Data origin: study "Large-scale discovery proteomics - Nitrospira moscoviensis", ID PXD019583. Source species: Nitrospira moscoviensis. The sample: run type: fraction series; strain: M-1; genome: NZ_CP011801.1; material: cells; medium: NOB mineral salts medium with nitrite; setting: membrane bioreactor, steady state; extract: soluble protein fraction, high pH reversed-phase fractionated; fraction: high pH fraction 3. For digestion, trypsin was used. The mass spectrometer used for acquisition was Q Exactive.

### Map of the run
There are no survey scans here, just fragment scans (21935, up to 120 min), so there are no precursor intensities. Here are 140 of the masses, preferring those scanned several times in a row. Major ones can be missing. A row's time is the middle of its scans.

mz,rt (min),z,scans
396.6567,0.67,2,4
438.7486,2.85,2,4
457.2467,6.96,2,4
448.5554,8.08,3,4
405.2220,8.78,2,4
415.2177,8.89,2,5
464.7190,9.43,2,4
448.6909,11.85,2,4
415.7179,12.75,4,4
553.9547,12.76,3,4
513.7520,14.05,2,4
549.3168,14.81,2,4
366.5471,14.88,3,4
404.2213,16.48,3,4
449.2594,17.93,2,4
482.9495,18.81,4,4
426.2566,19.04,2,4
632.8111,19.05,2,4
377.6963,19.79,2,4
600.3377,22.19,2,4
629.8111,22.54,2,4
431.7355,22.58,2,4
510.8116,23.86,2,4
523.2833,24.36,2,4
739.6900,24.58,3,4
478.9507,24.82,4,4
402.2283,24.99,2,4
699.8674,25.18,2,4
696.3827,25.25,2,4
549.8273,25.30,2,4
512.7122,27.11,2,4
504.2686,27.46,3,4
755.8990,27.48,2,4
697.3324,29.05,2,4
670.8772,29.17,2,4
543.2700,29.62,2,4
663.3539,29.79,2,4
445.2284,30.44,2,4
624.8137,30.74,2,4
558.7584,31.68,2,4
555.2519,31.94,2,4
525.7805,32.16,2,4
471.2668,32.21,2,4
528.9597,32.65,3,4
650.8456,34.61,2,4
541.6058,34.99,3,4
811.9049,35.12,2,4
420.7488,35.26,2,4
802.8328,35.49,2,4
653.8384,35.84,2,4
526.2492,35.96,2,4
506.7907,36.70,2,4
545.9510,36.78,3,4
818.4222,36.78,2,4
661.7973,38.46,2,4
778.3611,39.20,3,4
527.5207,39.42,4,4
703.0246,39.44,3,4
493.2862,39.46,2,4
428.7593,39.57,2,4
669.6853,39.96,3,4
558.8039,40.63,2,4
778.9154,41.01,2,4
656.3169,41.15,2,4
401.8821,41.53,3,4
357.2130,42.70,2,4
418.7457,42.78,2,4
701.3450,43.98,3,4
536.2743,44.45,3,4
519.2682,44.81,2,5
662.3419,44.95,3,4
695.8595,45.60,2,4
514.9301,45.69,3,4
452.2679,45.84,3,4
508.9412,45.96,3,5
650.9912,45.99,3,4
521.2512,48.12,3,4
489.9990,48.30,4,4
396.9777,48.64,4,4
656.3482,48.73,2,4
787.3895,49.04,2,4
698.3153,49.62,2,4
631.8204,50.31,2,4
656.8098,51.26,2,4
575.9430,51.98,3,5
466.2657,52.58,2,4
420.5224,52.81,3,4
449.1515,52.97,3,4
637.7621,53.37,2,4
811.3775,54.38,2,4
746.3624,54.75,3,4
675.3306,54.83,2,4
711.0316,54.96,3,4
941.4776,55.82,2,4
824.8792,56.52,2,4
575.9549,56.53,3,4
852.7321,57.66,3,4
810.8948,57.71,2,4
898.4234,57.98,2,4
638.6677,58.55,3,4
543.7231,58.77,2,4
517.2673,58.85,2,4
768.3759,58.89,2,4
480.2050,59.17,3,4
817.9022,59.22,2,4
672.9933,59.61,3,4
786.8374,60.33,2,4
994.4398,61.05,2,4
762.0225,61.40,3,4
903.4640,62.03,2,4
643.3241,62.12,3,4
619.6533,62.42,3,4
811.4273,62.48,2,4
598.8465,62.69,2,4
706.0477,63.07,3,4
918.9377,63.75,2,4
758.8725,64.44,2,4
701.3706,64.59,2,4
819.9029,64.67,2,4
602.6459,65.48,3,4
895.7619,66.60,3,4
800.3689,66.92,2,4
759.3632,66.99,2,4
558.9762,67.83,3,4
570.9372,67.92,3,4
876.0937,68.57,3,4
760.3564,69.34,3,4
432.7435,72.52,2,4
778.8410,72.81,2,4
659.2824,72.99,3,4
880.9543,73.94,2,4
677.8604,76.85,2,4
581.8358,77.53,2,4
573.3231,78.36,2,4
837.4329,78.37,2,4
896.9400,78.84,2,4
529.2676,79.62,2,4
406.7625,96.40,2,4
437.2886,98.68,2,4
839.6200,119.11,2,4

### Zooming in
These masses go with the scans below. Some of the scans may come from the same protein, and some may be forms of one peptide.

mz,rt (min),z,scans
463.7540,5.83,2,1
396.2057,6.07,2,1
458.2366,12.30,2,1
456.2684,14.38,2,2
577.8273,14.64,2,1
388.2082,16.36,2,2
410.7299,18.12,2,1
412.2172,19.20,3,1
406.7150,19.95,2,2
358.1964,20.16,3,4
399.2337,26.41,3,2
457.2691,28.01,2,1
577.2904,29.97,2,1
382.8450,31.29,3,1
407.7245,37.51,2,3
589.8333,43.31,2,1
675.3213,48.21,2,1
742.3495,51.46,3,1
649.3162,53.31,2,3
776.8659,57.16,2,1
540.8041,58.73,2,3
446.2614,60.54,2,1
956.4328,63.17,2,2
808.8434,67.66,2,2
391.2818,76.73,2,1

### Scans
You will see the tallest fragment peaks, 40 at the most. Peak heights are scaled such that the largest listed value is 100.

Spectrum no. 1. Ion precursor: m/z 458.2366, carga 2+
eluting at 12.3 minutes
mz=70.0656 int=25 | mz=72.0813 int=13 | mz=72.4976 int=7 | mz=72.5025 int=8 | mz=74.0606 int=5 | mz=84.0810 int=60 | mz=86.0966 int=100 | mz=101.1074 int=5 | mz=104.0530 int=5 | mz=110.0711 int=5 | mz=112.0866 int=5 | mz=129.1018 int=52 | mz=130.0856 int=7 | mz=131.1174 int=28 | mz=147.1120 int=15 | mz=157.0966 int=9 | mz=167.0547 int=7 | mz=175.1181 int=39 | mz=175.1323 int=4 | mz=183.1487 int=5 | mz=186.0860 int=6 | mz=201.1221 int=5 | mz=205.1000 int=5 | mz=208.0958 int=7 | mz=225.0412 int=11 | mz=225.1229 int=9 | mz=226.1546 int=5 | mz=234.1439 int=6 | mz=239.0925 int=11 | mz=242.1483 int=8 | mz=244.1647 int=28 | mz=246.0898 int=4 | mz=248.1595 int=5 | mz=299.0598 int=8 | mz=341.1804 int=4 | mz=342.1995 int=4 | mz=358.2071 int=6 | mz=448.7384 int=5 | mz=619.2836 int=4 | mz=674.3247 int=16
Assignment: LQANMNPK
ID confidence: 0.98
Source protein: Peptide chain release factor 3 (prfC, A0A0K2GBV2)
Assigned peaks: 86.0966 = imm(L/I), 84.0810 = imm(K-17), 129.1018 = y1-18, 244.1647 = y2, 70.0656 = imm(P), 674.3247 = y6, 147.1120 = y1, 225.1229 = b2-17, 242.1483 = b2, 130.0856 = y1-17, 358.2071 = y3, 101.1074 = imm(K), 104.0530 = imm(M), 226.1546 = y2-18, 341.1804 = y3-17

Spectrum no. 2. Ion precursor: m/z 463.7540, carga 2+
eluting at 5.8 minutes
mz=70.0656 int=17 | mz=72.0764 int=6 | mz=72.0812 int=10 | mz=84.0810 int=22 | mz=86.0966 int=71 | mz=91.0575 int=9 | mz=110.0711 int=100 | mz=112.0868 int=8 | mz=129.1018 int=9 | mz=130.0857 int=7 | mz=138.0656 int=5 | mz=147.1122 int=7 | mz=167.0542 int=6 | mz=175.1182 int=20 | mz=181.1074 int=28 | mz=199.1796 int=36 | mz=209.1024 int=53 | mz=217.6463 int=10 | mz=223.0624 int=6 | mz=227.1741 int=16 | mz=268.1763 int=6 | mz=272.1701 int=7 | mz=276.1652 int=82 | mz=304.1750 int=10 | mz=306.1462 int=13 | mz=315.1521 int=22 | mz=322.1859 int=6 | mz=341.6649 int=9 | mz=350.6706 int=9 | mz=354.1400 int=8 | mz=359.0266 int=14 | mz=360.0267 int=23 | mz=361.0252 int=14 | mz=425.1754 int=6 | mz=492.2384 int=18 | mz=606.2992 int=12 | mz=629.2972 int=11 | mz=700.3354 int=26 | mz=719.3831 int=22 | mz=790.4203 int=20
Assignment: LLAHTDTR
ID confidence: 0.99
Source protein: Glycine--tRNA ligase alpha subunit (glyQ, A0A0K2GF60)
Assigned peaks: 110.0711 = imm(H), 276.1652 = y2, 86.0966 = imm(L/I), 209.1024 = AH internal, 199.1796 = a2, 181.1074 = AH-28 internal, 700.3354 = y6, 315.1521 = y5^2, 175.1182 = y1, 492.2384 = y4, 227.1741 = b2, 306.1462 = y5-18^2, 629.2972 = y5, 350.6706 = y6^2, 341.6649 = y6-18^2, 112.0868 = imm(R-17), 354.1400 = HTD internal, 425.1754 = AHTD internal, 322.1859 = LAH internal

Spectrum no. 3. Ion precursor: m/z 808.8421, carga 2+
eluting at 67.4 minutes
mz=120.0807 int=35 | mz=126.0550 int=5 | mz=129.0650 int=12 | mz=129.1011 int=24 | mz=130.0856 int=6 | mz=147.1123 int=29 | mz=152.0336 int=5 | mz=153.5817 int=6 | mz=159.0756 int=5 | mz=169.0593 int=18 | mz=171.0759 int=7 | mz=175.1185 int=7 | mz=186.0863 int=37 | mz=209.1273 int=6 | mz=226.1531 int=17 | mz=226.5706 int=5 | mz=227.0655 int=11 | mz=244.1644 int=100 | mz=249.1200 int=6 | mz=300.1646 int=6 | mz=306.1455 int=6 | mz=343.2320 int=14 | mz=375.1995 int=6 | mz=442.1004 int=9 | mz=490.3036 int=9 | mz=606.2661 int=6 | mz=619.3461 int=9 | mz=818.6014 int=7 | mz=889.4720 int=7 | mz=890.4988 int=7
Assignment: no peptide assigned

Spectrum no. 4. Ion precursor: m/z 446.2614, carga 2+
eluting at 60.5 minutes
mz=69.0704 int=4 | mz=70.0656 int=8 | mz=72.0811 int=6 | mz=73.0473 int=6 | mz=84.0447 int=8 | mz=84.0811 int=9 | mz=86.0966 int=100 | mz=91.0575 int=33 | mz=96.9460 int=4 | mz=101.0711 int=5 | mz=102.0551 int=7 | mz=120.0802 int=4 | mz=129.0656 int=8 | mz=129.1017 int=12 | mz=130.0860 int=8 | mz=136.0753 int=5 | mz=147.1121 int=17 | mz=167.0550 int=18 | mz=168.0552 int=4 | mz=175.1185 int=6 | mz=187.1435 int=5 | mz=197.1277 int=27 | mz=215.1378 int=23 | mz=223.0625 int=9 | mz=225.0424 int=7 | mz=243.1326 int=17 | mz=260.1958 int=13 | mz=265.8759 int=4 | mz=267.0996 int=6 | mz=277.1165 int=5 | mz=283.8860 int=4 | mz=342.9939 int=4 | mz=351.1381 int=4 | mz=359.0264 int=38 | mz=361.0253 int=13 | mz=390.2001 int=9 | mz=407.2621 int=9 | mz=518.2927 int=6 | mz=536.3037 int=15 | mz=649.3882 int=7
Assignment: EIIEFLK
ID confidence: 0.99
Source protein: ATP-dependent zinc metalloprotease FtsH (ftsH, A0A0K2GB75)
Assigned peaks: 86.0966 = imm(L/I), 215.1378 = a2, 243.1326 = b2, 147.1121 = y1, 536.3037 = y4, 260.1958 = y2, 129.1017 = y1-18, 390.2001 = IEF internal, 407.2621 = y3, 84.0811 = imm(K-17), 130.0860 = y1-17, 84.0447 = imm(E-18), 649.3882 = y5, 102.0551 = a1, 518.2927 = y4-18, 277.1165 = EF internal, 120.0802 = imm(F)

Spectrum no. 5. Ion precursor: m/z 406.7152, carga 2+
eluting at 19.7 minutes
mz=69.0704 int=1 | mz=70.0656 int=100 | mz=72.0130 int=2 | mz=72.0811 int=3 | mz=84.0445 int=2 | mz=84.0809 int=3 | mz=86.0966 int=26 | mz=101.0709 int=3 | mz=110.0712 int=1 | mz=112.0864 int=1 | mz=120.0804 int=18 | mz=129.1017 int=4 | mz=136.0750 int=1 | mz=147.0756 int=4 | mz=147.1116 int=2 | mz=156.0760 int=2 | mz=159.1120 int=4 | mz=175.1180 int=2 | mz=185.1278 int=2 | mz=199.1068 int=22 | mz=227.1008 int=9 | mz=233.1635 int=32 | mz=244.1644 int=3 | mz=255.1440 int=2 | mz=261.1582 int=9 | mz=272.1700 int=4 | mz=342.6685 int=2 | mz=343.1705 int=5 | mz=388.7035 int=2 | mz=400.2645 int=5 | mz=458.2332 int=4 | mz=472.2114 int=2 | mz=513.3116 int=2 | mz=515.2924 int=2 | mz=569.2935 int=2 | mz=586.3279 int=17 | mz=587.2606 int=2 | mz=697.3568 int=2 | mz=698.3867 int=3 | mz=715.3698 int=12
Assignment: PEADRPK
ID confidence: 0.99
Source protein: Putative dihem cytochrome c (NITMOv2_3642, A0A0K2GGR8)
Assigned peaks: 70.0656 = imm(P), 199.1068 = a2, 586.3279 = y5, 715.3698 = y6, 227.1008 = b2, 400.2645 = y3, 343.1705 = ADR internal, 129.1017 = y1-18, 84.0809 = imm(K-17), 244.1644 = y2, 84.0445 = imm(E-18), 472.2114 = EADR internal, 515.2924 = y4, 697.3568 = y6-18, 147.1116 = y1, 112.0864 = imm(R-17)

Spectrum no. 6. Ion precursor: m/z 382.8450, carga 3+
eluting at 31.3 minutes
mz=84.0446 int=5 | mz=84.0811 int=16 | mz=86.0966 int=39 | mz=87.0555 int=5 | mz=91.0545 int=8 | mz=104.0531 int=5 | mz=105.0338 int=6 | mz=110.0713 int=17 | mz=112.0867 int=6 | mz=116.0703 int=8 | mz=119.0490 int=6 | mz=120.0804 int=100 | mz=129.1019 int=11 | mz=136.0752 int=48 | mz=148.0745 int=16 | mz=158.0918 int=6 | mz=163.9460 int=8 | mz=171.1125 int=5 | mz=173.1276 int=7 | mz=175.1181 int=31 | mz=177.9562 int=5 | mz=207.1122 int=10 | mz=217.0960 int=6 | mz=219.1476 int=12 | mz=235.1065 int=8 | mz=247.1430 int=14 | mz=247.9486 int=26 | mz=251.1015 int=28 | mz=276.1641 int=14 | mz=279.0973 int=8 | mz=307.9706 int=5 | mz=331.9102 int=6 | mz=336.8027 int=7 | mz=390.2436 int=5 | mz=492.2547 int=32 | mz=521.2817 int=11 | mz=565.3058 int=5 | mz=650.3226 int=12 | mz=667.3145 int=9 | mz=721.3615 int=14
Assignment: FDYAEMSKR
ID confidence: 0.99
Source protein: Putative Toluene tolerance-type auxiliary component of ABC-type transport system (NITMOv2_3929, A0A0K2GHH4)
Assigned peaks: 120.0804 = imm(F), 136.0752 = imm(Y), 175.1181 = y1, 251.1015 = DY-28 internal, 84.0811 = imm(K-17), 721.3615 = y6, 650.3226 = y5, 521.2817 = y4, 235.1065 = a2, 279.0973 = DY internal, 112.0867 = imm(R-17), 158.0918 = y1-17, 390.2436 = y3, 104.0531 = imm(M), 84.0446 = imm(E-18)

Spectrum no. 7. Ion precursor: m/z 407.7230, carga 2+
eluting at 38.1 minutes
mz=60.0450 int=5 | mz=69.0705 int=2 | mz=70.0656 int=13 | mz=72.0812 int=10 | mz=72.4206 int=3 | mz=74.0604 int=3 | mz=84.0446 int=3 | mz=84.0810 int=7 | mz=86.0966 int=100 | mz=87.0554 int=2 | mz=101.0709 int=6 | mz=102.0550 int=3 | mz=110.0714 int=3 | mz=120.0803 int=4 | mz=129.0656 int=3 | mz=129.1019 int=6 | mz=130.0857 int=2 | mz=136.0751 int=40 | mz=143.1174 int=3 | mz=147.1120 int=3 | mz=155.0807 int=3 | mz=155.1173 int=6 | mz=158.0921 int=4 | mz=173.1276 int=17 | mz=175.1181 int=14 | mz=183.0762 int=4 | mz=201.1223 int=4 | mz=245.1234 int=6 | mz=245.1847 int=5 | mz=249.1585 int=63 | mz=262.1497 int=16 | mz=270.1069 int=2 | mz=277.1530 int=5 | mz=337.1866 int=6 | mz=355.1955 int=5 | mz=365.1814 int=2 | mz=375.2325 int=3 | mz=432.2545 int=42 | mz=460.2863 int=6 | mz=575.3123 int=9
Assignment: [-17.0265]-QASIGISR
ID confidence: 0.99
Source protein: Uncharacterized protein (NITMOv2_1737, A0A0K2GC16)
Assigned peaks: 86.0966 = imm(L/I), 432.2545 = y4, 173.1276 = SI-28 internal, 262.1497 = y2, 175.1181 = y1, 245.1234 = y2-17, 101.0709 = imm(Q), 60.0450 = imm(S), 183.0762 = b2, 158.0921 = y1-17, 201.1223 = SI internal, 84.0446 = a1, 375.2325 = y3, 155.0807 = a2, 365.1814 = b4-18, 270.1069 = b3

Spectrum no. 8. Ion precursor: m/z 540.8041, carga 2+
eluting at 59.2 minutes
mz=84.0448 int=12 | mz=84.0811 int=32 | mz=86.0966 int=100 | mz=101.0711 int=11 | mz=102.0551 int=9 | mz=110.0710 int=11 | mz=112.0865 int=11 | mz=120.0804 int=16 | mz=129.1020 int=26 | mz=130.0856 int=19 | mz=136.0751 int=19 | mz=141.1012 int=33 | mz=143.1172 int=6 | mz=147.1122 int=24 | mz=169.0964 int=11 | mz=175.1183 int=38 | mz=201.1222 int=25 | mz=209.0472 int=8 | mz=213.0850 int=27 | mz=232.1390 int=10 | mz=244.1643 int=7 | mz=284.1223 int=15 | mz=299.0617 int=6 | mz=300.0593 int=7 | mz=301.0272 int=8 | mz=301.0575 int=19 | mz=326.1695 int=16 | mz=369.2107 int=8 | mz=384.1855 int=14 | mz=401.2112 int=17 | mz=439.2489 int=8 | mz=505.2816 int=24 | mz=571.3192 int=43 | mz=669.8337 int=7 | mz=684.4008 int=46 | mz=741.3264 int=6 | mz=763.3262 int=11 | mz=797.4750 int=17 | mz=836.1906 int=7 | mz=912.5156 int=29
Assignment: APN[+0.9840]LLGLPER
ID confidence: 0.99
Source protein: Putative dihem cytochrome c (NITMOv2_3642, A0A0K2GGR8)
Assigned peaks: 86.0966 = imm(L/I), 684.4008 = y6, 571.3192 = y5, 175.1183 = y1, 141.1012 = a2, 912.5156 = y8, 213.0850 = PN[+0.9840] internal, 505.2816 = y9^2, 797.4750 = y7, 401.2112 = y3, 326.1695 = PN[+0.9840]L internal, 284.1223 = b3, 384.1855 = y3-17, 84.0448 = imm(E-18), 169.0964 = b2, 112.0865 = imm(R-17), 102.0551 = imm(E)

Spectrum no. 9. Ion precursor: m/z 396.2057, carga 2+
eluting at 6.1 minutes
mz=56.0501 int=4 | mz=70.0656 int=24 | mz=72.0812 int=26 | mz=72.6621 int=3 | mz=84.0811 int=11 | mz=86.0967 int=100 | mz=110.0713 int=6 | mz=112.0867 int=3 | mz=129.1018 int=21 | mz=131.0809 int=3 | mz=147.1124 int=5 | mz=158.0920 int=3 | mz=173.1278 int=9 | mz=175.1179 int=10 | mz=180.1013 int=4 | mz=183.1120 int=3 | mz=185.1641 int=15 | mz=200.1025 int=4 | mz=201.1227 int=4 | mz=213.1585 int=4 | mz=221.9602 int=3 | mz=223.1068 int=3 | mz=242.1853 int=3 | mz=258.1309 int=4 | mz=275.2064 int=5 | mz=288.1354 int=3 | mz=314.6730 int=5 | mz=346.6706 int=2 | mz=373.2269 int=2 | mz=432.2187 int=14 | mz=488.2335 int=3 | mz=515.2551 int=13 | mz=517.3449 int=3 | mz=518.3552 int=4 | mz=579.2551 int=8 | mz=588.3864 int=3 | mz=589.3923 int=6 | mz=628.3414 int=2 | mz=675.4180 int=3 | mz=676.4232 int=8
Assignment: VLM[+15.9949]GAER
ID confidence: 0.95
Source protein: ATP-dependent zinc metalloprotease FtsH (ftsH, A0A0K2GB75)
Assigned peaks: 86.0967 = imm(L/I), 72.0812 = imm(V), 185.1641 = a2, 432.2187 = y4, 515.2551 = y5-64, 175.1179 = y1, 579.2551 = y5, 314.6730 = y6-64^2, 213.1585 = b2, 158.0920 = y1-17, 112.0867 = imm(R-17), 628.3414 = y6-64, 346.6706 = y6^2

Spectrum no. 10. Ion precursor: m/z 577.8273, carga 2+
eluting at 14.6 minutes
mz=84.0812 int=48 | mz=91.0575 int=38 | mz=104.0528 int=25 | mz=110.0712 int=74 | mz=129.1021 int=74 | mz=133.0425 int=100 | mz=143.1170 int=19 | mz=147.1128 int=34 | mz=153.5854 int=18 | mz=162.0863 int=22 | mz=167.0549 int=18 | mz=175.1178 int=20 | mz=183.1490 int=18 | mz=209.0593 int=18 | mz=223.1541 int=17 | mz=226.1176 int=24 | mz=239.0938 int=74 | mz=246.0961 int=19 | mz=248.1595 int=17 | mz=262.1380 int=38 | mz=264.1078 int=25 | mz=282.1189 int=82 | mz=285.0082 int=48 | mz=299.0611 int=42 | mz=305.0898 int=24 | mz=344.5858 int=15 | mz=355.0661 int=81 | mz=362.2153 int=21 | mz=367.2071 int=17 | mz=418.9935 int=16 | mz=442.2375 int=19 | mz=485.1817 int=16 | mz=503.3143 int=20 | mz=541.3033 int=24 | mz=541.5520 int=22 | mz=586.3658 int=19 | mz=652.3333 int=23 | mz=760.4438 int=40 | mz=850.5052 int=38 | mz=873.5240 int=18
Assignment: GSHISAVLKDK
ID confidence: 0.99
Source protein: ATP-dependent zinc metalloprotease FtsH (ftsH, A0A0K2GB75)
Assigned peaks: 282.1189 = b3, 129.1021 = y1-18, 110.0712 = imm(H), 84.0812 = imm(K-17), 760.4438 = y7, 262.1380 = y2, 147.1128 = y1, 264.1078 = b3-18, 652.3333 = b7, 503.3143 = y4, 873.5240 = y8

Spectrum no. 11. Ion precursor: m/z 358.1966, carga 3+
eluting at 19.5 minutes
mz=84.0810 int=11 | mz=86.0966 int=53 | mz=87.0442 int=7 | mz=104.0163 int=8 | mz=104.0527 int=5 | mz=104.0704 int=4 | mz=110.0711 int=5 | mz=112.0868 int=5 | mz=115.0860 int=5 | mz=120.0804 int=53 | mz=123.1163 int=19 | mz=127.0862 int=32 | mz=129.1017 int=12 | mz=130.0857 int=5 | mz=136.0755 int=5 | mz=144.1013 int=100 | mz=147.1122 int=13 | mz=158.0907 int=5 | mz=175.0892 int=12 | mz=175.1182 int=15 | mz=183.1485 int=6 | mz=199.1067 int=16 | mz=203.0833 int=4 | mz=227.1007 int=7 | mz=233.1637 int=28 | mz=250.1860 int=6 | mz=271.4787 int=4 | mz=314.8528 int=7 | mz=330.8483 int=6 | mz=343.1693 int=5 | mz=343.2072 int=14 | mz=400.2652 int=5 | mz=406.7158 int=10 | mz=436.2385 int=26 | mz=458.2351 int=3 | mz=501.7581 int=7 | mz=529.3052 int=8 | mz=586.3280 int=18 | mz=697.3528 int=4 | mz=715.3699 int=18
Relative to scan 5, this peptide measures about 260.15 Da heavier. Shared peaks include scan 5's y1, y3, y5 and y6.
Assignment: FIPEADRPK
ID confidence: 0.99
Source protein: Putative dihem cytochrome c (NITMOv2_3642, A0A0K2GGR8)
Assigned peaks: 120.0804 = imm(F), 86.0966 = imm(L/I), 233.1637 = a2, 586.3280 = y5, 715.3699 = y6, 147.1122 = y1, 129.1017 = y1-18, 84.0810 = imm(K-17), 406.7158 = y7^2, 343.1693 = ADR internal, 130.0857 = y1-17, 400.2652 = y3, 112.0868 = imm(R-17), 697.3528 = y6-18, 271.4787 = y7^3

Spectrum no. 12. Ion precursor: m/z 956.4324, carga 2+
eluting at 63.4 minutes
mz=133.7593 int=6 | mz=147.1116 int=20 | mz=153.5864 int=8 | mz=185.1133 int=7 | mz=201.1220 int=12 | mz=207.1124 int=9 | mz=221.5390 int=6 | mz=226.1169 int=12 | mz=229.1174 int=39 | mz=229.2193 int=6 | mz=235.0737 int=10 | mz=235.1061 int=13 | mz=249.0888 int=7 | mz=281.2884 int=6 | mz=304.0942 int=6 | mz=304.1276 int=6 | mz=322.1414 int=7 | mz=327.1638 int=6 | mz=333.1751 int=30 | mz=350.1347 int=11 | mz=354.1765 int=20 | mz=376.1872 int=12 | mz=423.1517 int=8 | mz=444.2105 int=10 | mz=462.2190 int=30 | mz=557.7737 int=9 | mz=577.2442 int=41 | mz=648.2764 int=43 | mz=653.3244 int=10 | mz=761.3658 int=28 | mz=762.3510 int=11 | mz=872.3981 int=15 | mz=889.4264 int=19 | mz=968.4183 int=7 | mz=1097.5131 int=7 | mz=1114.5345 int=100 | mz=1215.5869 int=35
Assignment: LDFSSM[+15.9949]TPQQLADEGEK
ID confidence: 0.99
Source protein: Putative dihem cytochrome c (NITMOv2_3642, A0A0K2GGR8)
Assigned peaks: 1114.5345 = y10, 648.2764 = y6, 577.2442 = y5, 229.1174 = b2, 1215.5869 = y11, 462.2190 = y4, 333.1751 = y3, 761.3658 = y7, 354.1765 = PQQ internal, 147.1116 = y1, 889.4264 = y8, 872.3981 = y8-17, 235.1061 = FS internal, 226.1169 = PQ internal, 201.1220 = a2, 376.1872 = b3, 350.1347 = DFS internal, 653.3244 = PQQLAD internal, 444.2105 = y4-18, 235.0737 = SM[+15.9949] internal, 557.7737 = y10^2, 207.1124 = FS-28 internal, 423.1517 = SSM[+15.9949]T internal, 1097.5131 = y10-17, 249.0888 = M[+15.9949]T internal, 322.1414 = FSS internal, 304.1276 = FSS-18 internal, 327.1638 = TPQ internal

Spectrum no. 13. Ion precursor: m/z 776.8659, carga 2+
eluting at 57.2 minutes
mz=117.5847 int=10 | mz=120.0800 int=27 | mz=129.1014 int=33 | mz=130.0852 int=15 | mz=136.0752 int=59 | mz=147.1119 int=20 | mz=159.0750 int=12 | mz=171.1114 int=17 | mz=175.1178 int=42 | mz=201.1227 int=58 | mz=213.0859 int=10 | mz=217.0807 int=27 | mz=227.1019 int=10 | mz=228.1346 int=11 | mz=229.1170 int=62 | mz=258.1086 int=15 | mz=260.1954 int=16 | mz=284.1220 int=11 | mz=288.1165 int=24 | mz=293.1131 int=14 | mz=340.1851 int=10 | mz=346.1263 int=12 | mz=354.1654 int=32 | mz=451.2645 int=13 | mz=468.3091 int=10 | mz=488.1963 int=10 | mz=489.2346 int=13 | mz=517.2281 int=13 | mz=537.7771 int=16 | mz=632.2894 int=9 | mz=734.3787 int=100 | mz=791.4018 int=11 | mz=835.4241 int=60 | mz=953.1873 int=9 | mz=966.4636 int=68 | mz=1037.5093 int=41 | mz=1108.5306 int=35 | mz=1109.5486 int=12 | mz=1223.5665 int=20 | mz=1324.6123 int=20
Assignment: VETDAAMTPGEYLR
ID confidence: 0.99
Source protein: PilZ domain-containing protein (NITMOv2_3916, A0A0K2GI58)
Assigned peaks: 734.3787 = y6, 966.4636 = y8, 229.1170 = b2, 835.4241 = y7, 136.0752 = imm(Y), 201.1227 = a2, 175.1178 = y1, 1037.5093 = y9, 1108.5306 = y10, 217.0807 = TD internal, 288.1165 = TDA internal, 1223.5665 = y11, 1324.6123 = y12, 258.1086 = DAA internal, 293.1131 = EY internal, 451.2645 = y3, 284.1220 = PGE internal

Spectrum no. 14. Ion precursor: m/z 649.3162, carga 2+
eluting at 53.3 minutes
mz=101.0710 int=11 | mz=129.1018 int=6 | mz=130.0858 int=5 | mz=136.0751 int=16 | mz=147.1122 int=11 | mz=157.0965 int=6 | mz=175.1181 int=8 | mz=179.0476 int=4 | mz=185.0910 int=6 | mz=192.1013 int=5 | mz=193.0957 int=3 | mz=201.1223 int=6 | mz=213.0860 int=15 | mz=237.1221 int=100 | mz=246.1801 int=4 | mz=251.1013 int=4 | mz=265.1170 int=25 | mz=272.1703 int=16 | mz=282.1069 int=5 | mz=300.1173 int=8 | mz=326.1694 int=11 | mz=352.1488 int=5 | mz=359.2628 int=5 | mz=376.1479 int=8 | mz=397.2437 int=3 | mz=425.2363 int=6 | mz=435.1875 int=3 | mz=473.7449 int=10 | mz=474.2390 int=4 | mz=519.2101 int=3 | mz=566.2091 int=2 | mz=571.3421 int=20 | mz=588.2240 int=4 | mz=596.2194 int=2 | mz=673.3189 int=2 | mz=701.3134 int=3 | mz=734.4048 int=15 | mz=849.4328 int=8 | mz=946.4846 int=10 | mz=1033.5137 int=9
Assignment: TYSPDYPDLVK
ID confidence: 0.99
Source protein: ATP-dependent zinc metalloprotease FtsH (ftsH, A0A0K2GB75)
Assigned peaks: 237.1221 = a2, 265.1170 = b2, 571.3421 = y5, 136.0751 = imm(Y), 213.0860 = PD internal, 734.4048 = y6, 326.1694 = PDL internal, 147.1122 = y1, 473.7449 = y8^2, 946.4846 = y8, 1033.5137 = y9, 849.4328 = y7, 376.1479 = PDY internal, 300.1173 = SPD internal, 185.0910 = SP internal, 157.0965 = SP-28 internal, 129.1018 = y1-18, 425.2363 = PDLV internal, 359.2628 = y3, 282.1069 = SPD-18 internal, 130.0858 = y1-17, 352.1488 = b3, 246.1801 = y2, 588.2240 = PDYPD internal, 251.1013 = YS internal, 701.3134 = PDYPDL internal

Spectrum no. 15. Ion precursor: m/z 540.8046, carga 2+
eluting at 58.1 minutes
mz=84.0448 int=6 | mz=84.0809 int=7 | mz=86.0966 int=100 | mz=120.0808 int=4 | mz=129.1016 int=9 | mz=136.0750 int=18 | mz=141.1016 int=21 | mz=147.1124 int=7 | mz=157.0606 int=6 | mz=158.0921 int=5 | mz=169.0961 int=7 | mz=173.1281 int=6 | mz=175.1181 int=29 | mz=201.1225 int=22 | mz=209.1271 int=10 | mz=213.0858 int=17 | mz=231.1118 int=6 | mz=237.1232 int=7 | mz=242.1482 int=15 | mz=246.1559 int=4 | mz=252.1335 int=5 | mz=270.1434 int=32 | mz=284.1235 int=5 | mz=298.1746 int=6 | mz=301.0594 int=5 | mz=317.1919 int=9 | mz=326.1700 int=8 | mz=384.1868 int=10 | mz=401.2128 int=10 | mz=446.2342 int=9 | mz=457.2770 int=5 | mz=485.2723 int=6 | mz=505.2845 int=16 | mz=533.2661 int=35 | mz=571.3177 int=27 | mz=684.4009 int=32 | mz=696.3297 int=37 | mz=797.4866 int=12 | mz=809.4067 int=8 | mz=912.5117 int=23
Same precursor as scan 8. The peaks in common include scan 8's b3, y1, y3, y5, y6, y7, y8 and y9^2.
Assignment: APN[+0.9840]LLGLPER
ID confidence: 0.99
Source protein: Putative dihem cytochrome c (NITMOv2_3642, A0A0K2GGR8)
Assigned peaks: 86.0966 = imm(L/I), 684.4009 = y6, 175.1181 = y1, 571.3177 = y5, 912.5117 = y8, 141.1016 = a2, 213.0858 = PN[+0.9840] internal, 505.2845 = y9^2, 797.4866 = y7, 384.1868 = y3-17, 401.2128 = y3, 326.1700 = PN[+0.9840]L internal, 169.0961 = b2, 84.0448 = imm(E-18), 284.1235 = b3, 158.0921 = y1-17

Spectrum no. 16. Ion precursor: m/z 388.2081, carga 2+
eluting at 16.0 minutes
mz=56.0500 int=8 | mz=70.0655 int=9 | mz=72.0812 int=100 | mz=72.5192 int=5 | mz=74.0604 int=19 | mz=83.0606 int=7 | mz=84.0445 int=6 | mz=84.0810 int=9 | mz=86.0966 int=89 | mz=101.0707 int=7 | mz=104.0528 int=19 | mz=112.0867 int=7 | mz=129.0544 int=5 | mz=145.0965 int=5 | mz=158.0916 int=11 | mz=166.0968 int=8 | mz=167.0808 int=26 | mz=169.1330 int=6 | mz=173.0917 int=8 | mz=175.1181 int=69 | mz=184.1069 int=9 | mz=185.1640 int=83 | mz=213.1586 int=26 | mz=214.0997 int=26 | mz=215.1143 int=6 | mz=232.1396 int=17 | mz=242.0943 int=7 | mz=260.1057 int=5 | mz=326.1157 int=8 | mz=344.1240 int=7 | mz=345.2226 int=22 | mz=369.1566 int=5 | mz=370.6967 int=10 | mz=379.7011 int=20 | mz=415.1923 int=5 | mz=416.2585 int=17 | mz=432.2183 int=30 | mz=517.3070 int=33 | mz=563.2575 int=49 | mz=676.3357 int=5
Against scan 9, this peptide measures about 16.00 Da lighter. Recurring here: that scan's b2, y1 and y4. Moved by the same mass: that scan's y5 to 563.2575.
Assignment: VLMGAER
ID confidence: 0.98
Source protein: ATP-dependent zinc metalloprotease FtsH (ftsH, A0A0K2GB75)
Assigned peaks: 72.0812 = imm(V), 86.0966 = imm(L/I), 185.1640 = a2, 175.1181 = y1, 563.2575 = y5, 432.2183 = y4, 213.1586 = b2, 104.0528 = imm(M), 158.0916 = y1-17, 112.0867 = imm(R-17), 84.0445 = imm(E-18), 415.1923 = y4-17, 260.1057 = MGA internal, 676.3357 = y6

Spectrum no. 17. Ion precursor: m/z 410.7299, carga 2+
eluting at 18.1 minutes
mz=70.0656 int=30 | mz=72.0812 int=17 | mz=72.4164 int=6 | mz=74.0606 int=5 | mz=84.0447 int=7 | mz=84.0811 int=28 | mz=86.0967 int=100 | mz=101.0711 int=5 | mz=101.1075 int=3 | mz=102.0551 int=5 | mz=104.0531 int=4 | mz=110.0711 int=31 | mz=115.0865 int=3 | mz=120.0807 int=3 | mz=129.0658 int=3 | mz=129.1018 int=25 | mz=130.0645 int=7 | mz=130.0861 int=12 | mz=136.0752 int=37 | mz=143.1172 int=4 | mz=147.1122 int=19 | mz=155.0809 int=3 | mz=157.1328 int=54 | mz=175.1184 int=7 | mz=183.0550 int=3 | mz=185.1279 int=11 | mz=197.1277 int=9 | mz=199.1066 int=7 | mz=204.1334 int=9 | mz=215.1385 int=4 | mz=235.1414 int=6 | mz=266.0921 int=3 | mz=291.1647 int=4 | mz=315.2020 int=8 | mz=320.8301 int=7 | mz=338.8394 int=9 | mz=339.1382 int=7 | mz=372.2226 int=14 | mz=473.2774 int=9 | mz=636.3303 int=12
Assignment: ALYTGPAK
ID confidence: 0.99
Source protein: Citrate synthase (prpC, A0A0K2G6L4)
Assigned peaks: 86.0967 = imm(L/I), 157.1328 = a2, 136.0752 = imm(Y), 70.0656 = imm(P), 84.0811 = imm(K-17), 129.1018 = y1-18, 147.1122 = y1, 372.2226 = y4, 636.3303 = y6, 130.0861 = y1-17, 185.1279 = b2, 315.2020 = y3, 74.0606 = imm(T), 155.0809 = GP internal, 101.1075 = imm(K)

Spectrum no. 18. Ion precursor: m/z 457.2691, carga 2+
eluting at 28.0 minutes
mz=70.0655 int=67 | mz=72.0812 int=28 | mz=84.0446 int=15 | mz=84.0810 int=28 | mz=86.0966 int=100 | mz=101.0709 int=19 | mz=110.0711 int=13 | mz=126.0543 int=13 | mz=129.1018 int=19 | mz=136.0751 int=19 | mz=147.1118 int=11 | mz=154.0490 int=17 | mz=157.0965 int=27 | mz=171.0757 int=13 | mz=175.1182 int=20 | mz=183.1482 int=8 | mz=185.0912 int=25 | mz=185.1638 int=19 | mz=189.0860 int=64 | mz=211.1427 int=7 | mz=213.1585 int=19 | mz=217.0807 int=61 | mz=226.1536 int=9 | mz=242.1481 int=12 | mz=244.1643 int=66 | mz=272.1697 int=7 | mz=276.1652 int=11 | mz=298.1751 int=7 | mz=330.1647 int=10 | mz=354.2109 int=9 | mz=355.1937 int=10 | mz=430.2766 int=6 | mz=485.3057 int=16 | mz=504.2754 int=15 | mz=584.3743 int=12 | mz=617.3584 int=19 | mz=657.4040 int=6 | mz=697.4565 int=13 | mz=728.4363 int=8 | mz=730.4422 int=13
Assignment: SELVLQPK
ID confidence: 0.99
Source protein: GmrSD restriction endonucleases N-terminal domain-containing protein (NITMOv2_1306, A0A0K2GA33)
Assigned peaks: 86.0966 = imm(L/I), 70.0655 = imm(P), 244.1643 = y2, 189.0860 = a2, 217.0807 = b2, 72.0812 = imm(V), 84.0810 = imm(K-17), 129.1018 = y1-18, 101.0709 = imm(Q), 213.1585 = LV internal, 185.1638 = LV-28 internal, 485.3057 = y4, 84.0446 = imm(E-18), 697.4565 = y6, 584.3743 = y5, 242.1481 = LQ internal, 147.1118 = y1, 355.1937 = y3-17, 330.1647 = b3, 354.2109 = y3-18, 226.1536 = y2-18

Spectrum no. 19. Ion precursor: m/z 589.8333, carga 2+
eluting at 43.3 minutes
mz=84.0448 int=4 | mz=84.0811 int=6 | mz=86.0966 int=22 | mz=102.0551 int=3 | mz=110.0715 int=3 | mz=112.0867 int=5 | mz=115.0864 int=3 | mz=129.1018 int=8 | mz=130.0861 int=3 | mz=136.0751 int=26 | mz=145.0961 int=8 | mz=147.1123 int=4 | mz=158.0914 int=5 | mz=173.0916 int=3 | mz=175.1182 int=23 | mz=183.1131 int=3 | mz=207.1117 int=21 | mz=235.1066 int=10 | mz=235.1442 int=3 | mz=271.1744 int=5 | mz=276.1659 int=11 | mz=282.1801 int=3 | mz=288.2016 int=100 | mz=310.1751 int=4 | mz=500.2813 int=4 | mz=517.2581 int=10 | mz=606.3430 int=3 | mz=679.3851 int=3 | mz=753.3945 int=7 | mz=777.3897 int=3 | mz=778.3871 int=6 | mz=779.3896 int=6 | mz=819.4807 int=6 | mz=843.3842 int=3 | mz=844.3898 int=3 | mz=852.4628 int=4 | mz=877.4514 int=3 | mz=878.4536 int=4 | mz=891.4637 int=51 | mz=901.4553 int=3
Assignment: [-17.0265]-QVVVNRPDLR
ID confidence: 0.90
Source protein: ATP-dependent zinc metalloprotease FtsH (ftsH, A0A0K2GB75)
Assigned peaks: 288.2016 = y2, 891.4637 = b8, 175.1182 = y1, 86.0966 = imm(L/I), 753.3945 = y6-17, 112.0867 = imm(R-17), 158.0914 = y1-17, 271.1744 = y2-17, 310.1751 = b3, 84.0448 = a1, 852.4628 = y7-17, 500.2813 = y4, 679.3851 = b6, 282.1801 = a3, 183.1131 = a2

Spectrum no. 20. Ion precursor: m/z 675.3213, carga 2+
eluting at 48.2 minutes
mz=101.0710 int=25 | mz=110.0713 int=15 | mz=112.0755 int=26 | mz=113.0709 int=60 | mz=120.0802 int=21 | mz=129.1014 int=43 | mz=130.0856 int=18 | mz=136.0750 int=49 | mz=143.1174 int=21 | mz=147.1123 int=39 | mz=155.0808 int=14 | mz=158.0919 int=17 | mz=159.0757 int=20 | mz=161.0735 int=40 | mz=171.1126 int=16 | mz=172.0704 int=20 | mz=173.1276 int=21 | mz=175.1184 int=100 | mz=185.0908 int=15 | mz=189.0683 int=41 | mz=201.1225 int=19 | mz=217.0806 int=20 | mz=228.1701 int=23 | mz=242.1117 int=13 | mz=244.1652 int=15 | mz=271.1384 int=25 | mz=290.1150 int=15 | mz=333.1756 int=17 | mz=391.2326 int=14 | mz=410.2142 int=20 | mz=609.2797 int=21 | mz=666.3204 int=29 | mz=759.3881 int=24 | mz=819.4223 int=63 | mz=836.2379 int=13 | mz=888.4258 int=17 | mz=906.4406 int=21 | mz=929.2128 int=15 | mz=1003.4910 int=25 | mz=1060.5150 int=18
Assignment: GMTGPSPIFEGEK
ID confidence: 0.99
Source protein: 2-methylcitrate dehydratase (prpD, A0A0K2G6A2)
Assigned peaks: 819.4223 = y7, 129.1014 = y1-18, 189.0683 = b2, 161.0735 = a2, 147.1123 = y1, 666.3204 = parent-18^2, 1003.4910 = y9, 906.4406 = y8, 609.2797 = y5, 120.0802 = imm(F), 410.2142 = y7^2, 1060.5150 = y10, 130.0856 = y1-17, 888.4258 = b9, 333.1756 = y3, 290.1150 = b3, 242.1117 = GPS internal

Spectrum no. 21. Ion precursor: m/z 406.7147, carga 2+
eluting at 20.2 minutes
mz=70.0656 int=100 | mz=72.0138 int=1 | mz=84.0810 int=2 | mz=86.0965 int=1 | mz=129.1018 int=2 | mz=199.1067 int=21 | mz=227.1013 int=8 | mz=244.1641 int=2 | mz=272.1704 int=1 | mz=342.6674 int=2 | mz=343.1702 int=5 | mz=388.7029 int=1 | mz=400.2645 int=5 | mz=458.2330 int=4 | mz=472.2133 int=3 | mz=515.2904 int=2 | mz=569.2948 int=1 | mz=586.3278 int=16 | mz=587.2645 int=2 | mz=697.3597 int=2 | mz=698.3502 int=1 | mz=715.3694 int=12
The same precursor as scan 5 and at about the same time. The peaks in common include that scan's b2, y2, y3, y4, y5 and y6.
Assignment: PEADRPK
ID confidence: 0.99
Source protein: Putative dihem cytochrome c (NITMOv2_3642, A0A0K2GGR8)
Assigned peaks: 70.0656 = imm(P), 199.1067 = a2, 586.3278 = y5, 715.3694 = y6, 227.1013 = b2, 400.2645 = y3, 343.1702 = ADR internal, 472.2133 = EADR internal, 244.1641 = y2, 515.2904 = y4, 697.3597 = y6-18, 84.0810 = imm(K-17), 129.1018 = y1-18

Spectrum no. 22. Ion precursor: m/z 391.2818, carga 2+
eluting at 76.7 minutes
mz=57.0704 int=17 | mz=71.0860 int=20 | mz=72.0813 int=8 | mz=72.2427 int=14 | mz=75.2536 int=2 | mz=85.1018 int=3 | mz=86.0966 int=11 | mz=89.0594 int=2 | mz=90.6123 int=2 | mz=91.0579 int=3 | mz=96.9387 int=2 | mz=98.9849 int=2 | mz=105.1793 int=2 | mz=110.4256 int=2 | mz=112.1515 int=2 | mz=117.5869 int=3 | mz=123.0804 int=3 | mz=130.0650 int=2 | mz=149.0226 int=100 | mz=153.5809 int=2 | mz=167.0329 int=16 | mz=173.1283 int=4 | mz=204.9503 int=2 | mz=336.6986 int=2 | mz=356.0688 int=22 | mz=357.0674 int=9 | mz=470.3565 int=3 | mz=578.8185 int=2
Assignment: no peptide assigned

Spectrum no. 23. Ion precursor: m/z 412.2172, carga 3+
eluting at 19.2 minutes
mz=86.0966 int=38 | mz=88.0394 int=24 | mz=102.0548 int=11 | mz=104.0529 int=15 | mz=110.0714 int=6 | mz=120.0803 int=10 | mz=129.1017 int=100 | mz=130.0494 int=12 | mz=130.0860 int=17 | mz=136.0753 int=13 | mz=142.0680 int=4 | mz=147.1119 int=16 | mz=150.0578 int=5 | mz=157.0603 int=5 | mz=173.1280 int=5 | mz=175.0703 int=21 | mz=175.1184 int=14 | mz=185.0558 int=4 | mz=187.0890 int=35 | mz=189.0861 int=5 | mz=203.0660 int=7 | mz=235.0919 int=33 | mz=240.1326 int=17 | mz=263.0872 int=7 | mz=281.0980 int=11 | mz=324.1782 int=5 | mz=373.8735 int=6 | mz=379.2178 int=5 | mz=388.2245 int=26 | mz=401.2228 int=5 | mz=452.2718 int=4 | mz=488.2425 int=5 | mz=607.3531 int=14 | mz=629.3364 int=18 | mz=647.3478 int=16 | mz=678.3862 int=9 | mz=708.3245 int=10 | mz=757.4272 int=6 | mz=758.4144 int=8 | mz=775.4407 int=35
Assignment: DSEKPFRLDK
ID confidence: 0.99
Source protein: GmrSD restriction endonucleases N-terminal domain-containing protein (NITMOv2_1306, A0A0K2GA33)
Assigned peaks: 129.1017 = y1-18, 86.0966 = imm(L/I), 775.4407 = y6, 388.2245 = y6^2, 88.0394 = a1, 175.0703 = a2, 629.3364 = PFRLD internal, 130.0860 = y1-17, 147.1119 = y1, 102.0548 = imm(E), 120.0803 = imm(F), 678.3862 = y5, 758.4144 = y6-17, 203.0660 = b2, 757.4272 = y6-18, 373.8735 = y9^3, 379.2178 = y6-18^2, 452.2718 = y7^2, 185.0558 = b2-18

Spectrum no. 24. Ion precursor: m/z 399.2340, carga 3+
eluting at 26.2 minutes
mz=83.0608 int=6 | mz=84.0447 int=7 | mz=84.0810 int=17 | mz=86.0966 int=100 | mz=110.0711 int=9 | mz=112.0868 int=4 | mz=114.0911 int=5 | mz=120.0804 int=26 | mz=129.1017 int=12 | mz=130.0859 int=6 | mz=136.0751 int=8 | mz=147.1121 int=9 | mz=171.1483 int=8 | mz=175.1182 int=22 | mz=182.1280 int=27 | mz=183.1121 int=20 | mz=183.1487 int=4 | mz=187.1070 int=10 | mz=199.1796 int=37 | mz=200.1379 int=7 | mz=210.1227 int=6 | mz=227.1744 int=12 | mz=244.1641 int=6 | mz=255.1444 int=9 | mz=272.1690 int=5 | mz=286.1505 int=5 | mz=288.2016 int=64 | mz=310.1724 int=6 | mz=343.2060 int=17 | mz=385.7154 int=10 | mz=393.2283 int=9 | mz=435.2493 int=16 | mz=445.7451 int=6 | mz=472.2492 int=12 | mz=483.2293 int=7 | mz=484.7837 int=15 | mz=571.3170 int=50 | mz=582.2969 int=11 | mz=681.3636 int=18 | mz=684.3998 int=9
Assignment: QVVVNRPDLR
ID confidence: 0.99
Source protein: ATP-dependent zinc metalloprotease FtsH (ftsH, A0A0K2GB75)
Assigned peaks: 86.0966 = imm(L/I), 288.2016 = y2, 175.1182 = y1, 435.2493 = y7^2, 484.7837 = y8^2, 385.7154 = y6^2, 393.2283 = parent-18^3, 200.1379 = a2, 84.0447 = imm(Q-17), 483.2293 = NRPD internal, 210.1227 = b2-18, 310.1724 = b3-17, 445.7451 = b8-18^2, 112.0868 = imm(R-17)

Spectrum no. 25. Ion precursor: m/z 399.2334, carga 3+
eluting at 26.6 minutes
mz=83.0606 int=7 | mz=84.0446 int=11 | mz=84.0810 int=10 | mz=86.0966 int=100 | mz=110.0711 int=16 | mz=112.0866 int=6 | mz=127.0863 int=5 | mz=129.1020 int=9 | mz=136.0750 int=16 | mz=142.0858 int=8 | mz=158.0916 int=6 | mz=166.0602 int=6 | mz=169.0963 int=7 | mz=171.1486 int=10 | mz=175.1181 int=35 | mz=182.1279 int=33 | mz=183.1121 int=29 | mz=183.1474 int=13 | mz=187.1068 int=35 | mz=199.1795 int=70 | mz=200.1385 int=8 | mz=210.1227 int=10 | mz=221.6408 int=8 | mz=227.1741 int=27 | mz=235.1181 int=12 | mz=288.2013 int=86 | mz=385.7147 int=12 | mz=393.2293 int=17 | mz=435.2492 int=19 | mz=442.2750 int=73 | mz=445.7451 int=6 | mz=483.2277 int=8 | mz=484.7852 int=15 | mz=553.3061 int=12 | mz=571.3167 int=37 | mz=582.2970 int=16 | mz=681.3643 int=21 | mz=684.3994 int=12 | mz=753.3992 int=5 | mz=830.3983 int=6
Same precursor as scan 24 and at about the same time. Recurring here: scan 24's y1, y2, y6^2, y7^2 and y8^2.
Assignment: QVVVNRPDLR
ID confidence: 0.99
Source protein: ATP-dependent zinc metalloprotease FtsH (ftsH, A0A0K2GB75)
Assigned peaks: 86.0966 = imm(L/I), 288.2013 = y2, 175.1181 = y1, 435.2492 = y7^2, 393.2293 = parent-18^3, 484.7852 = y8^2, 385.7147 = y6^2, 84.0446 = imm(Q-17), 210.1227 = b2-18, 483.2277 = NRPD internal, 200.1385 = a2, 112.0866 = imm(R-17), 445.7451 = b8-18^2, 158.0916 = y1-17, 753.3992 = y6-17

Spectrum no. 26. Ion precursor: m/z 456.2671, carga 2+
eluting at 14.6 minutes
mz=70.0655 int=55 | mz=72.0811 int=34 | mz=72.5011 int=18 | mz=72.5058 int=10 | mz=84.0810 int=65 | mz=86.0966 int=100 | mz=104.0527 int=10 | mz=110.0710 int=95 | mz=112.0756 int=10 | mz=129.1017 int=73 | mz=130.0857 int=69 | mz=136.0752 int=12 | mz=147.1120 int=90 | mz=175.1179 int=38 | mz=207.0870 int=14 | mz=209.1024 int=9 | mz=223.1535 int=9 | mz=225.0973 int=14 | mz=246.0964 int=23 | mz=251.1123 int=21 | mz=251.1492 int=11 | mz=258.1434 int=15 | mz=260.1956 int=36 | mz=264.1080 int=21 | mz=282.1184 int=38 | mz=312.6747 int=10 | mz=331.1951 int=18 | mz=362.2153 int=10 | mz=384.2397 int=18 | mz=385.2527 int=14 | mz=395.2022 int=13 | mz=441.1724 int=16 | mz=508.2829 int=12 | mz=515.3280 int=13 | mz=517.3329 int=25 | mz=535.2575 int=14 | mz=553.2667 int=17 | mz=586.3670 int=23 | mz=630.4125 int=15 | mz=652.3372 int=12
Relative to scan 10, this peptide measures about 243.12 Da lighter. Shared peaks include scan 10's b3, b7 and y1. Moved by the same mass: that scan's y4 to 260.1956 (y2 here), y7 to 517.3329 (y5 here), y8 to 630.4125 (y6 here).
Assignment: GSHISAVLK
ID confidence: 0.99
Source protein: ATP-dependent zinc metalloprotease FtsH (ftsH, A0A0K2GB75)
Assigned peaks: 86.0966 = imm(L/I), 110.0710 = imm(H), 147.1120 = y1, 129.1017 = y1-18, 130.0857 = y1-17, 84.0810 = imm(K-17), 282.1184 = b3, 260.1956 = y2, 72.0811 = imm(V), 517.3329 = y5, 264.1080 = b3-18, 384.2397 = y7^2, 553.2667 = b6, 258.1434 = SAV internal, 630.4125 = y6, 225.0973 = SH internal, 535.2575 = b6-18, 207.0870 = SH-18 internal, 395.2022 = b4, 652.3372 = b7, 251.1492 = HI internal, 223.1535 = HI-28 internal

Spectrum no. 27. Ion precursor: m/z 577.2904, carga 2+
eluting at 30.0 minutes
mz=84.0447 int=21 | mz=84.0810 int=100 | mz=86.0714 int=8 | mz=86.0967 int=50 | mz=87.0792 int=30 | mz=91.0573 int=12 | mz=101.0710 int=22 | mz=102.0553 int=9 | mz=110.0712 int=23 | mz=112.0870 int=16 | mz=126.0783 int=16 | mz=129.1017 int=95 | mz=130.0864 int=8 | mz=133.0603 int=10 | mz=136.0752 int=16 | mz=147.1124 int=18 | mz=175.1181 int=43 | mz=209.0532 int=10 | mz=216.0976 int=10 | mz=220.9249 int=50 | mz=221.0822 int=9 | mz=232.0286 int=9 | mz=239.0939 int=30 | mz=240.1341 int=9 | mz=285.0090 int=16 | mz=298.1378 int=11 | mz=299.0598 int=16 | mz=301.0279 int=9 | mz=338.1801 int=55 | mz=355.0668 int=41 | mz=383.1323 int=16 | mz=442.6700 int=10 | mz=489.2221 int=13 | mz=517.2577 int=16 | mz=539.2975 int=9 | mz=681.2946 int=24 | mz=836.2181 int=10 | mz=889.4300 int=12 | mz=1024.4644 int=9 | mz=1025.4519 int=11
Assignment: KTEIPMDYR as its M+1 isotope
ID confidence: 0.98
Source protein: Putative Toluene tolerance-type auxiliary component of ABC-type transport system (NITMOv2_3929, A0A0K2GHH4)
Assigned peaks: 84.0810 = imm(K-17), 338.1801 = y2, 86.0967 = imm(L/I), 175.1181 = y1, 681.2946 = y5, 84.0447 = imm(E-18), 112.0870 = imm(R-17), 136.0752 = imm(Y), 1024.4644 = y8, 102.0553 = imm(E)

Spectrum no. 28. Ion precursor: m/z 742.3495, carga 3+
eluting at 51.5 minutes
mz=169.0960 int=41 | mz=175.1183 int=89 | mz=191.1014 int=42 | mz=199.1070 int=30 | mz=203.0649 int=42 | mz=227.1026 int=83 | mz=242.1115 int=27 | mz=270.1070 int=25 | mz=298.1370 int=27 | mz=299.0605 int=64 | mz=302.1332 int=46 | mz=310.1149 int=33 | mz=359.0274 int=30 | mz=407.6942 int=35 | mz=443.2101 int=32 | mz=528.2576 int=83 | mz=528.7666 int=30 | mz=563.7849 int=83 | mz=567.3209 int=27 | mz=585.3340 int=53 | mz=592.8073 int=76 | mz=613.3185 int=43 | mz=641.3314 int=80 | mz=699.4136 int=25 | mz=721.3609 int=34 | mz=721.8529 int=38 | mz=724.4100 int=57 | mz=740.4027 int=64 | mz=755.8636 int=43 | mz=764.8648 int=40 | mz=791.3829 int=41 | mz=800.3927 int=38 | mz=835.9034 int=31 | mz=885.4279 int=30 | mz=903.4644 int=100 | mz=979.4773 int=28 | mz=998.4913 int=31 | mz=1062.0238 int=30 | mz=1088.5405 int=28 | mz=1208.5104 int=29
Assignment: YIERDHALGAVTDSAAYGGSTA
ID confidence: 0.99
Source protein: PilZ domain-containing protein (NITMOv2_3916, A0A0K2GI58)
Assigned peaks: 528.2576 = b9^2, 563.7849 = b10^2, 755.8636 = b14-18^2, 613.3185 = b11^2, 191.1014 = y2, 791.3829 = b15-18^2, 764.8648 = b14^2, 800.3927 = b15^2, 407.6942 = b6^2, 721.3609 = b13^2, 443.2101 = b7^2, 835.9034 = b16^2, 998.4913 = b8, 885.4279 = b7

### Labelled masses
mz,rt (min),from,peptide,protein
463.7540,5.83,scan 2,LLAHTDTR,glyQ
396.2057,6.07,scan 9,VLM[+15.9949]GAER,ftsH
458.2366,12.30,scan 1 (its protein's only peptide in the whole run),LQANMNPK,prfC (rests on one peptide)
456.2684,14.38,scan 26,GSHISAVLK,ftsH
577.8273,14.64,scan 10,GSHISAVLKDK,ftsH
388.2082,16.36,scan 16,VLMGAER,ftsH
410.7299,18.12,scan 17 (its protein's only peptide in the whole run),ALYTGPAK,prpC (rests on one peptide)
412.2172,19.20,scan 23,DSEKPFRLDK,GmrSD restriction endonucleases N-terminal domain-containing protein (A0A0K2GA33)
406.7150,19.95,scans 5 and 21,PEADRPK,Putative dihem cytochrome c (A0A0K2GGR8)
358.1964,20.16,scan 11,FIPEADRPK,Putative dihem cytochrome c (A0A0K2GGR8)
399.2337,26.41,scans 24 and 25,QVVVNRPDLR,ftsH
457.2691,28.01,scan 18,SELVLQPK,GmrSD restriction endonucleases N-terminal domain-containing protein (A0A0K2GA33)
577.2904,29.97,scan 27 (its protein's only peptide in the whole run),KTEIPMDYR as its M+1 isotope,Putative Toluene tolerance-type auxiliary component of ABC-type transport system (A0A0K2GHH4) (rests on one peptide)
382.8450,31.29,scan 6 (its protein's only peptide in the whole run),FDYAEMSKR,Putative Toluene tolerance-type auxiliary component of ABC-type transport system (A0A0K2GHH4) (rests on one peptide)
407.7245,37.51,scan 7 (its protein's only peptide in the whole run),[-17.0265]-QASIGISR,Uncharacterized protein (A0A0K2GC16) (rests on one peptide)
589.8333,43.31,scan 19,[-17.0265]-QVVVNRPDLR,ftsH
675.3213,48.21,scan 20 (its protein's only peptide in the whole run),GMTGPSPIFEGEK,prpD (rests on one peptide)
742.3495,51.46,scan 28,YIERDHALGAVTDSAAYGGSTA,PilZ domain-containing protein (A0A0K2GI58)
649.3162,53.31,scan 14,TYSPDYPDLVK,ftsH
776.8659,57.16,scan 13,VETDAAMTPGEYLR,PilZ domain-containing protein (A0A0K2GI58)
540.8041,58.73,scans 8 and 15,APN[+0.9840]LLGLPER,Putative dihem cytochrome c (A0A0K2GGR8)
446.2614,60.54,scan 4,EIIEFLK,ftsH
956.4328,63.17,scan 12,LDFSSM[+15.9949]TPQQLADEGEK,Putative dihem cytochrome c (A0A0K2GGR8)
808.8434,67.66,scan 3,no label,-
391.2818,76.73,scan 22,no label,-

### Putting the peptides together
- Scans 4, 9, 10, 14, 16, 19, 24, 25 and 26: 6 peptides of ATP-dependent zinc metalloprotease FtsH (ftsH, A0A0K2GB75). These scans cover residues 57-67, 72-82, 168-174, 318-327 and 394-400 of its 603 residues.
- Scans 5, 8, 11, 12, 15 and 21: 4 peptides of Putative dihem cytochrome c (NITMOv2_3642, A0A0K2GGR8). These scans cover residues 130-146, 181-190 and 300-308 of its 437 residues.
- Scans 6 and 27: 2 peptides of Putative Toluene tolerance-type auxiliary component of ABC-type transport system (NITMOv2_3929, A0A0K2GHH4). These scans cover residues 61-69 and 132-140 of its 197 residues.
- Scans 13 and 28: 2 peptides of PilZ domain-containing protein (NITMOv2_3916, A0A0K2GI58). These scans cover residues 57-70 and 118-139 of its 139 residues.
- Scans 18 and 23: 2 peptides of GmrSD restriction endonucleases N-terminal domain-containing protein (NITMOv2_1306, A0A0K2GA33). These scans cover residues 21-28 and 91-100 of its 352 residues.